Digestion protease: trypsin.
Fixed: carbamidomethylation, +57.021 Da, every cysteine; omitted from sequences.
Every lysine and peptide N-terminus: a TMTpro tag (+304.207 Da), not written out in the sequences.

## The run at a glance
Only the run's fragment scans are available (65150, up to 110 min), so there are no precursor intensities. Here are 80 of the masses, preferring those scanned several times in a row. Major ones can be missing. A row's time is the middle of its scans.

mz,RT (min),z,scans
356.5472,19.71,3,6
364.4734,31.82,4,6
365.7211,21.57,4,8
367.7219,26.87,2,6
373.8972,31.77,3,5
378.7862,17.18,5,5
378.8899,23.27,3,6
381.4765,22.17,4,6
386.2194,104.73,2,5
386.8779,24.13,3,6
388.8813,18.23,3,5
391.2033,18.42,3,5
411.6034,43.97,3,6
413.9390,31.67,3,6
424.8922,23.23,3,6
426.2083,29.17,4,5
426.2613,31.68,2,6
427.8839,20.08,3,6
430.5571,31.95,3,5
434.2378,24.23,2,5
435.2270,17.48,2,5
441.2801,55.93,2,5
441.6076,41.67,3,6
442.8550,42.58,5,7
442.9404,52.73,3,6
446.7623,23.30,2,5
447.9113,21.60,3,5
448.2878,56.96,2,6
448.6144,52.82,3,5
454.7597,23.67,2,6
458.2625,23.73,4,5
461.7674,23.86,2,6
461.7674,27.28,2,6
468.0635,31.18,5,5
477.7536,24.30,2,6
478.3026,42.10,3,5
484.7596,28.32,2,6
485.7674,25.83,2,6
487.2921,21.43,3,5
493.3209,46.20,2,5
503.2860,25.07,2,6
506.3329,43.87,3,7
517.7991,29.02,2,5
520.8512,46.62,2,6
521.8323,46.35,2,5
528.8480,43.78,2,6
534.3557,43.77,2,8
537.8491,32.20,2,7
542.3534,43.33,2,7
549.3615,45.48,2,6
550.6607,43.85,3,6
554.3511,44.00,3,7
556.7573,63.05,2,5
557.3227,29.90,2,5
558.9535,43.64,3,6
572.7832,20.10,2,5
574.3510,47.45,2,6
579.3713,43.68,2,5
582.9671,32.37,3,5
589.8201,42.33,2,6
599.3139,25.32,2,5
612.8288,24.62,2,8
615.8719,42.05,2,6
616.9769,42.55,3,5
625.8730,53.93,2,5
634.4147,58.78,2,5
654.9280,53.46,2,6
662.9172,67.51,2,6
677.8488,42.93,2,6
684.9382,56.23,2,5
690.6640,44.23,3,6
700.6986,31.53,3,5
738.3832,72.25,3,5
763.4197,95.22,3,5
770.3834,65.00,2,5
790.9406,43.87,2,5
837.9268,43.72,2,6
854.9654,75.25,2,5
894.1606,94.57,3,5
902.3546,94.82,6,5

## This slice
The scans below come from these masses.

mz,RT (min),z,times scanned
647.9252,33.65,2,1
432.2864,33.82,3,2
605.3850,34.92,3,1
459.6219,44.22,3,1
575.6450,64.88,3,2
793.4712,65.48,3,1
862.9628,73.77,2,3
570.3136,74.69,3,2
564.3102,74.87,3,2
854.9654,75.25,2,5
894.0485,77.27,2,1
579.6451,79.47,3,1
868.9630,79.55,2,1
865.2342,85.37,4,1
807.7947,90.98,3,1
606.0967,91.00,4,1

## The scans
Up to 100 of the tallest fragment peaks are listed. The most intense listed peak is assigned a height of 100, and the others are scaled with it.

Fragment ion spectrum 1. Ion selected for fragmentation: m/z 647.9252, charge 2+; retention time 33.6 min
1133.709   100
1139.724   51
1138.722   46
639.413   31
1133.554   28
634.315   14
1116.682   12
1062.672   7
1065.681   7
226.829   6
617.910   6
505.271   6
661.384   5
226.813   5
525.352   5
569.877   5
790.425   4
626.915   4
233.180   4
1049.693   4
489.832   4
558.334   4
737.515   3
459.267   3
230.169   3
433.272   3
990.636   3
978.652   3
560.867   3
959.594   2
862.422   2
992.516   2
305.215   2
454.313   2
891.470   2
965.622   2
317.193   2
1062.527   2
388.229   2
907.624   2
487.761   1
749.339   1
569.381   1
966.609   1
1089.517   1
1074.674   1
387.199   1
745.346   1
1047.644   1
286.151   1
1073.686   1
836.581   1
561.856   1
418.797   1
Peak assignments: 305.215: whole tag, 317.193: y3, 388.229: y4, 459.267: y5, 489.832: b4²⁺, 525.352: b5²⁺, 558.334: y6, 560.867: b6²⁺, 639.413: precursor-NH3²⁺, 737.515: b1, 836.581: b2, 907.624: b3, 978.652: b4, 1049.693: b5
Best candidate: KVAAAAR, 99%

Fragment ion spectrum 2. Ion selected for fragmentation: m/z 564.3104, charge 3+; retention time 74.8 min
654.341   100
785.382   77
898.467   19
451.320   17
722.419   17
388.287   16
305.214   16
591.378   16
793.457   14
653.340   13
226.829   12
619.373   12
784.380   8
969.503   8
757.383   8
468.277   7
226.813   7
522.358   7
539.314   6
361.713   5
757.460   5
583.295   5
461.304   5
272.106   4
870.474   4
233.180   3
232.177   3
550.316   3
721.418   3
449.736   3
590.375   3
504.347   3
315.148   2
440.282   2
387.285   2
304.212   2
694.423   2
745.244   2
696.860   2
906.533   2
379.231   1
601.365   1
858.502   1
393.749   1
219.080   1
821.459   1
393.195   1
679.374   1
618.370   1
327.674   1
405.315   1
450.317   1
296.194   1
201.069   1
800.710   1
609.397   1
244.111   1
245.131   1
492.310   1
Peak assignments: 201.069: int. MS(-18.01), 245.131: int. ML, 272.106: int. AMS(-18.01), 296.194: y3²⁺, 305.214: whole tag, 361.713: y4²⁺, 440.282: a1, 451.320: y1, 468.277: b1, 504.347: y2-H2O, 522.358: y2, 539.314: b2, 591.378: y3, 654.341: b3, 722.419: y4, 757.383: a4, 785.382: b4, 793.457: y5, 870.474: a5, 898.467: b5, 906.533: y6, 969.503: b6
Best candidate: YADMLAMS(-18.01)AK, 90%

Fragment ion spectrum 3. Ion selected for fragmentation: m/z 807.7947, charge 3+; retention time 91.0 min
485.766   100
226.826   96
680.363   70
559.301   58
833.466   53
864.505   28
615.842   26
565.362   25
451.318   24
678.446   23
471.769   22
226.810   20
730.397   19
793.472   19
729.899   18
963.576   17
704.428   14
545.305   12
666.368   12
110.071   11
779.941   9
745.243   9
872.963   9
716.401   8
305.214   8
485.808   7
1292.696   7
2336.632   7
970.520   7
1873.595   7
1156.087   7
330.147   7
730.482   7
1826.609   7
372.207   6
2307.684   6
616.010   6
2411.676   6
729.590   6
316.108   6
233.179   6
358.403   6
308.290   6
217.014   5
Peak assignments: 110.071: Imm-H, 305.214: whole tag, 451.318: y1, 485.766: b6²⁺, 559.301: b7²⁺, 565.362: y2, 615.842: b8²⁺, 678.446: y3, 680.363: b9²⁺, 704.428: b4, 729.899: b10²⁺, 730.397: b10²⁺ isotope, 793.472: y4, 833.466: b5, 864.505: y5, 963.576: y6, 970.520: b6
Best candidate: QASLEHFLEVVADINK, 99%

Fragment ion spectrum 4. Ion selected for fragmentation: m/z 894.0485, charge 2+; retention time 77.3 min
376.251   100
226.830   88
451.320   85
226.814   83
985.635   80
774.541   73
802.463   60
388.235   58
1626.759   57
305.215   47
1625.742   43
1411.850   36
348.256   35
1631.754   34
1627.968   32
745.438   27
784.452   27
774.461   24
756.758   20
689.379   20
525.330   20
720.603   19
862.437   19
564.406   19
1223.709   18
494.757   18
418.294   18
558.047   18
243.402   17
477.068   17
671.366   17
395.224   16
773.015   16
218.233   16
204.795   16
Peak assignments: 305.215: whole tag, 348.256: a1, 376.251: b1, 451.320: y1, 564.406: y2, 671.366: b4-H2O, 689.379: b4, 774.541: y4, 784.452: b5-H2O, 802.463: b5, 985.635: y6, 1411.850: y10
Best candidate: APESLPNPLLK, 99%

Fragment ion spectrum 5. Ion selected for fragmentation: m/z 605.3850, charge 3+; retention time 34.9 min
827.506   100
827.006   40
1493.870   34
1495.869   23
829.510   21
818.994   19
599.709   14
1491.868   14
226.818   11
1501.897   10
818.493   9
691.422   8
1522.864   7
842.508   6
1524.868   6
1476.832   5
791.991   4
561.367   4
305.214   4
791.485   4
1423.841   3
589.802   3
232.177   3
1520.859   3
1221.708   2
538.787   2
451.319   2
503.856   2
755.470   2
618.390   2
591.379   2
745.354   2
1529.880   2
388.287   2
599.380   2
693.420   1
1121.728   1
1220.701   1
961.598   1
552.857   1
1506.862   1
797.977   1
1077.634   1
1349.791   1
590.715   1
Peak assignments: 305.214: whole tag, 451.319: y1, 503.856: b3²⁺, 552.857: b4-NH3²⁺, 561.367: b4²⁺, 599.380: precursor-H2O³⁺, 599.709: precursor-NH3³⁺, 618.390: b5²⁺, 693.420: y3, 1077.634: y6, 1121.728: b4
Best candidate: KIRDNQK, 80%; another sequence or form, 20%

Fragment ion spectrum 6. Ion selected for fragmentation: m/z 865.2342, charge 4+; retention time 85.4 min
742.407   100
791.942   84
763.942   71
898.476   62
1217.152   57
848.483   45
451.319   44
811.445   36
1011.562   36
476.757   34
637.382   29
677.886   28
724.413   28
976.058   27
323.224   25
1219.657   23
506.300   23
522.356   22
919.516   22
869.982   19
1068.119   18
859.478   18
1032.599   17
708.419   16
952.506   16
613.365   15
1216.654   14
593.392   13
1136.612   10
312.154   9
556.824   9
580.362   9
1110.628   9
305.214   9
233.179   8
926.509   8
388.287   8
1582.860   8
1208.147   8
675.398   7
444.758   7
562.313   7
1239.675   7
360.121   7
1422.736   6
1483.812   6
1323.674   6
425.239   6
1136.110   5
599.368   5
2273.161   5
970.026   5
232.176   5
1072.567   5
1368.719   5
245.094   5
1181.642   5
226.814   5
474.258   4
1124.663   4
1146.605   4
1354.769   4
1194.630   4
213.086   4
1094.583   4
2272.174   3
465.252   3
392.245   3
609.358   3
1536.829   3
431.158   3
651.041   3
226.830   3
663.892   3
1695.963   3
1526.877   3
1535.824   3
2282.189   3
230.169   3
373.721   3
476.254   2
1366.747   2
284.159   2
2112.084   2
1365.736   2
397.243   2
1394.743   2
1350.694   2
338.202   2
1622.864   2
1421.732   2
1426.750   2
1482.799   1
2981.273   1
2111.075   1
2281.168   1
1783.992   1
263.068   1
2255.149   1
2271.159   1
Peak assignments: 305.214: whole tag, 312.154: int. PDV, 360.121: int. PM(+15.99)D, 425.239: int. PDVI, 431.158: int. PM(+15.99)DA, 444.758: y6-CH4SO²⁺, 451.319: y1, 476.757: y6²⁺, 522.356: y2, 562.313: b3, 593.392: y3, 609.358: int. PDVIIA, 675.398: b4, 708.419: y4, 763.942: b9²⁺, 869.982: b11²⁺, 919.516: b12²⁺, 952.506: y6, 976.058: b13²⁺, 1032.599: b14²⁺, 1068.119: b15²⁺, 1094.583: b8, 1124.663: b16²⁺, 1146.605: y10-CH4SO, 1323.674: y11, 1366.747: b22-H2O²⁺, 1526.877: b9
Best candidate: GAELANSFKPDVIIALGGGSPM(+15.99)DAAK, 99%

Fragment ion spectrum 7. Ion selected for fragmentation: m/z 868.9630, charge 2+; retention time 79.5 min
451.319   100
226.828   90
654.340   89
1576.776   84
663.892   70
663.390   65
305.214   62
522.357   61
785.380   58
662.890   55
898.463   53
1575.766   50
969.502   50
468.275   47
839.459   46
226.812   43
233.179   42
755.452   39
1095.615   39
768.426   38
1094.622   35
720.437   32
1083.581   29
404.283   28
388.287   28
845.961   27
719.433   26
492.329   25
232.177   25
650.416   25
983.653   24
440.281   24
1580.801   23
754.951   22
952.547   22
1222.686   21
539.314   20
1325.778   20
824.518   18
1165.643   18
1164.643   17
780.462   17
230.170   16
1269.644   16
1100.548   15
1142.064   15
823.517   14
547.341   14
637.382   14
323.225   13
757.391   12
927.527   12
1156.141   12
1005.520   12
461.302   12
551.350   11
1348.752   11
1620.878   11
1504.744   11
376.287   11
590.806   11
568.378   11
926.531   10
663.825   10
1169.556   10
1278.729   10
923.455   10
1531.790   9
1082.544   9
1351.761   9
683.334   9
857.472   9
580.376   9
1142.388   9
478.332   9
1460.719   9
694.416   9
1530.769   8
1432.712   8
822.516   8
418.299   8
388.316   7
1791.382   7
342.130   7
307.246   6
Compared with scan 2, this peptide measures about 46.00 Da heavier. The peaks in common include that scan's b1, b2, b3, b4, b5, b6, y1 and y2. Shifted by that mass: scan 2's y3 to 637.382, y4 to 768.426, y5 to 839.459, y6 to 952.547.
Peak assignments: 305.214: whole tag, 440.281: a1, 451.319: y1, 468.275: b1, 522.357: y2, 539.314: b2, 590.806: y8-H2O²⁺, 637.382: y3, 654.340: b3, 757.391: a4, 768.426: y4, 785.380: b4, 839.459: y5, 898.463: b5, 952.547: y6, 969.502: b6, 1083.581: y7, 1100.548: b7, 1269.644: y9
Best candidate: YADMLAMS(+27.99)AK, 90%

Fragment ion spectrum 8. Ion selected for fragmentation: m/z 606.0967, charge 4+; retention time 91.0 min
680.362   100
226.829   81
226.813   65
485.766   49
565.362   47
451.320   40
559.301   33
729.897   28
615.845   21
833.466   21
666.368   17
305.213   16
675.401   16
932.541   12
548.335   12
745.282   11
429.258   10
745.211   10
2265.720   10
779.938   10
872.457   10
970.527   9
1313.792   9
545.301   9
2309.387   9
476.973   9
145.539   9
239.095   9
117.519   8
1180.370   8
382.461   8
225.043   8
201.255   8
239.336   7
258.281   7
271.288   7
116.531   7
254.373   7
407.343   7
The same neutral mass as scan 3, at another charge and at about the same time. Recurring here: scan 3's b6, b6²⁺, b7²⁺, b8²⁺, b9²⁺, b10²⁺, y1 and y2.
Peak assignments: 305.213: whole tag, 451.320: y1, 485.766: b6²⁺, 548.335: y2-NH3, 559.301: b7²⁺, 565.362: y2, 615.845: b8²⁺, 680.362: b9²⁺, 729.897: b10²⁺, 833.466: b5, 872.457: b13²⁺, 970.527: b6
Best candidate: QASLEHFLEVVADINK, 99%

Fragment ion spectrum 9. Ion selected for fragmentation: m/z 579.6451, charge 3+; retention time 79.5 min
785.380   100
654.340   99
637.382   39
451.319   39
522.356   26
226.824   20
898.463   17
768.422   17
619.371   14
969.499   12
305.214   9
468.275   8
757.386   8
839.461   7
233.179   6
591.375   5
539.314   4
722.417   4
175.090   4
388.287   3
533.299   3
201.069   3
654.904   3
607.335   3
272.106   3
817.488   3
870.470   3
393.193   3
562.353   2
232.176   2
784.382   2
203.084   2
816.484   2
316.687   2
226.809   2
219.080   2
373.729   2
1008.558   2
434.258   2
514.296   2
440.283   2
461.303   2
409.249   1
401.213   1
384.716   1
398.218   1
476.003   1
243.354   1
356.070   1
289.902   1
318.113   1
The same neutral mass as scan 7, in a different charge state and at about the same time. Shared peaks include scan 7's b4, b5, b6, y1, y2, y3, y4 and y5.
Peak assignments: 175.090: int. AM-CO, 203.084: int. AM, 305.214: whole tag, 318.113: int. ADM, 384.716: y4²⁺, 440.283: a1, 451.319: y1, 468.275: b1, 522.356: y2, 539.314: b2, 619.371: y3-H2O, 637.382: y3, 654.340: b3, 757.386: a4, 768.422: y4, 785.380: b4, 839.461: y5, 870.470: a5, 898.463: b5, 969.499: b6
Best candidate: YADMLAMS(+27.99)AK, 90%

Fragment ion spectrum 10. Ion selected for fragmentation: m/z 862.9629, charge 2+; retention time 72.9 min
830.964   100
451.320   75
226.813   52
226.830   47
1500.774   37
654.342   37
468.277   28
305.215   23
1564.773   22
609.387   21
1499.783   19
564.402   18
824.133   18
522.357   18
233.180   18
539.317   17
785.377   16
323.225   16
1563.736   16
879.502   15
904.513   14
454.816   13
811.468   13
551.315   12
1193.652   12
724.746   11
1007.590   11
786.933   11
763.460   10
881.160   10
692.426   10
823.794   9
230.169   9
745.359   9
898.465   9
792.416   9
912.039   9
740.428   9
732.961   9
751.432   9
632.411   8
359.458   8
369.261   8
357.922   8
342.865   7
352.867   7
Against scan 7, the neutral mass is about 12.00 Da lighter. The peaks in common include that scan's b1, b2, b3, y1 and y2.
Peak assignments: 305.215: whole tag, 451.320: y1, 468.277: b1, 522.357: y2, 539.317: b2, 609.387: y3, 654.342: b3, 740.428: y4, 811.468: y5, 830.964: precursor-CH4SO²⁺, 1007.590: y7-CH4SO, 1193.652: y9-CH4SO
Best candidate: YADM(+15.99)LAMSAK, 55%; YADMLAM(+15.99)SAK, 40%
The doubt is over which residue is modified.

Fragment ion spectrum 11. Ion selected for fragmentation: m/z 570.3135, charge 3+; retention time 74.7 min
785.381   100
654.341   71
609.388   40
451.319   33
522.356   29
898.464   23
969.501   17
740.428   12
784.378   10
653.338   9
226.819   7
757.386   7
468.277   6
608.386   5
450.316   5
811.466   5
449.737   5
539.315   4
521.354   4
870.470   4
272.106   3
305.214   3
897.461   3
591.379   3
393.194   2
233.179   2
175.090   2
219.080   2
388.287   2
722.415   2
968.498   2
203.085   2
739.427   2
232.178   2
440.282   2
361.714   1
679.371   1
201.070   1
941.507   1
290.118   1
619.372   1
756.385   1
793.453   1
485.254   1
Compared with scan 2, the neutral mass is about 18.01 Da heavier. Recurring here: that scan's b1, b2, b3, b4, b5, b6, y1 and y2. Moved by the same mass: scan 2's y3 to 609.388, y4 to 740.428, y5 to 811.466.
Peak assignments: 175.090: int. AM-CO, 201.070: int. MS-H2O, 203.085: int. AM, 219.080: int. MS, 272.106: int. AMS-H2O, 290.118: int. AMS, 305.214: whole tag, 361.714: y4-H2O²⁺, 440.282: a1, 451.319: y1, 468.277: b1, 522.356: y2, 539.315: b2, 591.379: y3-H2O, 609.388: y3, 654.341: b3, 722.415: y4-H2O, 740.428: y4, 757.386: a4, 785.381: b4, 793.453: y5-H2O, 811.466: y5, 870.470: a5, 898.464: b5, 941.507: a6, 969.501: b6
Best candidate: YADMLAMSAK, 99%

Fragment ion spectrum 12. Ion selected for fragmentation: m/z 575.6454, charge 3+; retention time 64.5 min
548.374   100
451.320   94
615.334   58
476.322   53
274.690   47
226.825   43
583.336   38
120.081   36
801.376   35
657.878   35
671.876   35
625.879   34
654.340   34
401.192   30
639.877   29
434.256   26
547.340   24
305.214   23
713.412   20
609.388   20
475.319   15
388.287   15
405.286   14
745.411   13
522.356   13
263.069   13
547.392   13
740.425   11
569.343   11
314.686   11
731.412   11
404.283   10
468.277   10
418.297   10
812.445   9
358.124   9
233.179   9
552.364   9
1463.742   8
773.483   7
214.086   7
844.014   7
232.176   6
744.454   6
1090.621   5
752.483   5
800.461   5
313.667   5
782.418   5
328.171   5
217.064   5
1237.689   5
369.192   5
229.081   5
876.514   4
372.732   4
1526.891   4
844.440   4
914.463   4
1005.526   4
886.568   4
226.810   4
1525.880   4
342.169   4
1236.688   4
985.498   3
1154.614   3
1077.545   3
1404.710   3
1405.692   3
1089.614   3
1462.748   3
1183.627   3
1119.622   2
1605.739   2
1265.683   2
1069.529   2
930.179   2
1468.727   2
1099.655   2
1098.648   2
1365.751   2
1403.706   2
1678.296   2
Against scan 11, the neutral mass is about 16.00 Da heavier. Shared peaks include that scan's b1, b3, y1, y2, y3 and y4. Moved by the same mass: that scan's b4 to 801.376, b5 to 914.463, b6 to 985.498.
Peak assignments: 305.214: whole tag, 451.320: y1, 468.277: b1, 522.356: y2, 609.388: y3, 654.340: b3, 740.425: y4, 801.376: b4, 914.463: b5, 985.498: b6
Best candidate: YADM(+15.99)LAMSAK, 99%

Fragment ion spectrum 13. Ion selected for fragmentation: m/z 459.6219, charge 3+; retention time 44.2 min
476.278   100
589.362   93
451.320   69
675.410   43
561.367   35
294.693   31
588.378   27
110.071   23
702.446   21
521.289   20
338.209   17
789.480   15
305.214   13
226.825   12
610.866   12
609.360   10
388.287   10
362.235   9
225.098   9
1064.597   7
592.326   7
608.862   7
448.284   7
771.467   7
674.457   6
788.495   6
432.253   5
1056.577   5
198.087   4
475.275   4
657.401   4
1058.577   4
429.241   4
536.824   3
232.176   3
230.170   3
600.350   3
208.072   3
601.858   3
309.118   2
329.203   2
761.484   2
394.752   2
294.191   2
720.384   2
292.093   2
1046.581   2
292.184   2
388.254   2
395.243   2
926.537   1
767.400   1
Peak assignments: 110.071: Imm-H, 225.098: int. SH, 294.693: y2²⁺, 305.214: whole tag, 329.203: y3-H2O²⁺, 338.209: y3²⁺, 362.235: b1, 394.752: y4²⁺, 448.284: a2, 451.320: y1, 476.278: b2, 561.367: a3, 588.378: y2, 589.362: b3, 657.401: y3-H2O, 675.410: y3, 702.446: b4, 761.484: a5, 771.467: b5-H2O, 788.495: y4, 789.480: b5, 926.537: b6
Best candidate: GNLISHK, 99%

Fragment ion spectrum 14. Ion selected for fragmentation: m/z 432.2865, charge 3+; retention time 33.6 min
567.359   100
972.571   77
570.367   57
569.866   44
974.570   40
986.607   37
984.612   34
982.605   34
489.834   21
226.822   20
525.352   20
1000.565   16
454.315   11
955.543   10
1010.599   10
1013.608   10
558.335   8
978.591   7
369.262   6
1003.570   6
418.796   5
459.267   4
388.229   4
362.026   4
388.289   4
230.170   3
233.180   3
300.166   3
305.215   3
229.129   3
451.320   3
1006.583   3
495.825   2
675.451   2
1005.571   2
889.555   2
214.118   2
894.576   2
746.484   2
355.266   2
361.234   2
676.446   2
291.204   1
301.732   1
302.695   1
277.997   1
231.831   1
Same neutral mass as scan 1, at another charge and at about the same time. Shared peaks include that scan's b4²⁺, b5²⁺, y4, y5 and y6.
Peak assignments: 229.129: y2-NH3, 300.166: y3-NH3, 305.215: whole tag, 369.262: b1²⁺, 388.229: y4, 418.796: b2²⁺, 454.315: b3²⁺, 459.267: y5, 489.834: b4²⁺, 525.352: b5²⁺, 558.335: y6
Best candidate: KVAAAAR, 90%

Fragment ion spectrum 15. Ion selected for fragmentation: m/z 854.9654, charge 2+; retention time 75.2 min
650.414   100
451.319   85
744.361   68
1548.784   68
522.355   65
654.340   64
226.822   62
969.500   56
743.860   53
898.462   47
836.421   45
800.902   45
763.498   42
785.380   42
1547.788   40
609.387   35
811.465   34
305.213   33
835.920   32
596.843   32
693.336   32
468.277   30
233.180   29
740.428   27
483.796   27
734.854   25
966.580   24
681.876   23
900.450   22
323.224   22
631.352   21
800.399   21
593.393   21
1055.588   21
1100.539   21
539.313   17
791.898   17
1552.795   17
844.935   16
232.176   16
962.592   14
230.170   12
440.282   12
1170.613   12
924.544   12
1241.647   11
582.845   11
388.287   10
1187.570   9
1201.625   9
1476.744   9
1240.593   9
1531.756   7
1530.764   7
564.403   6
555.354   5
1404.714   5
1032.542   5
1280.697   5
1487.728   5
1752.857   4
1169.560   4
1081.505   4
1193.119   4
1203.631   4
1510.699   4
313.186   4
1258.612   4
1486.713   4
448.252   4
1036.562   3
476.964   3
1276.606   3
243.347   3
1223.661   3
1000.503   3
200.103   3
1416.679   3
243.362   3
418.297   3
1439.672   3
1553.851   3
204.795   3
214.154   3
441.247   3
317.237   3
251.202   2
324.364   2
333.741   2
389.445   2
The same neutral mass as scan 11, at another charge. The peaks in common include that scan's b4, b5, b6, y1, y2, y3, y4 and y5.
Peak assignments: 305.213: whole tag, 440.282: a1, 451.319: y1, 468.277: b1, 522.355: y2, 539.313: b2, 609.387: y3, 654.340: b3, 740.428: y4, 785.380: b4, 811.465: y5, 898.462: b5, 924.544: y6, 969.500: b6, 1055.588: y7, 1100.539: b7, 1169.560: b8-H2O, 1170.613: y8, 1187.570: b8, 1240.593: b9-H2O, 1241.647: y9, 1258.612: b9
Best candidate: YADMLAMSAK, 99%

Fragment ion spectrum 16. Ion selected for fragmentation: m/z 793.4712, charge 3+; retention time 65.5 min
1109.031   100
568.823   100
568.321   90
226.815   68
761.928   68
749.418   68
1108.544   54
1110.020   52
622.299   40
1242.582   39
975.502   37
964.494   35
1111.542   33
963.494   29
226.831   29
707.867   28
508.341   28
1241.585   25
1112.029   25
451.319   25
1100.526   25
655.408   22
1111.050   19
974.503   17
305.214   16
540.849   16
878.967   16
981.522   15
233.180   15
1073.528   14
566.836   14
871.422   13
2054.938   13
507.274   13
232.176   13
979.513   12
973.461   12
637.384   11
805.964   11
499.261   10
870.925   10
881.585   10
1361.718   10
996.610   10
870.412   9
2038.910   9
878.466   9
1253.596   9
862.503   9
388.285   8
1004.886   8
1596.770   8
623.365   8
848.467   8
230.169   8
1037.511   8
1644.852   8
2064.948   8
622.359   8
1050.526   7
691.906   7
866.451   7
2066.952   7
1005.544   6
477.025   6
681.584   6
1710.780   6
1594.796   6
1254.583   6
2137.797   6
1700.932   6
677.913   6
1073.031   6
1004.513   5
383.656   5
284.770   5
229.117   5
Peak assignments: 305.214: whole tag, 451.319: y1, 508.341: y2, 566.836: b4²⁺, 623.365: b5²⁺, 655.408: y3, 691.906: b6²⁺, 749.418: b7²⁺, 805.964: b8²⁺, 862.503: b9²⁺, 881.585: y5, 996.610: y6
Best candidate: HEKEIHDILFGK, 90%
Probable second peptide in the scan: SDDLLDYDIRNDEGK, 3+, precursor 792.74. Ions: 507.274: b2, 622.299: b3, 637.384: y3, 848.467: b5, 866.451: y5, 963.494: b6, 1241.585: b8

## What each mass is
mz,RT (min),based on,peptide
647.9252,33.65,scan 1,KVAAAAR
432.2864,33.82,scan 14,KVAAAAR
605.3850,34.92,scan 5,KIRDNQK (uncertain)
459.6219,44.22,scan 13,GNLISHK
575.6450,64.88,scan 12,YADM(+15.99)LAMSAK
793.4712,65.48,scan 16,HEKEIHDILFGK
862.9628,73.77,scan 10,YADM(+15.99)LAMSAK (site uncertain)
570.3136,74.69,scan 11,YADMLAMSAK
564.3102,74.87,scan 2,YADMLAMS(-18.01)AK
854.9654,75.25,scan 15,YADMLAMSAK
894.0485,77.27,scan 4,APESLPNPLLK
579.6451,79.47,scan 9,YADMLAMS(+27.99)AK
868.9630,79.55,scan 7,YADMLAMS(+27.99)AK
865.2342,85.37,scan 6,GAELANSFKPDVIIALGGGSPM(+15.99)DAAK
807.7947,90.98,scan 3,QASLEHFLEVVADINK
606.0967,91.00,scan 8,QASLEHFLEVVADINK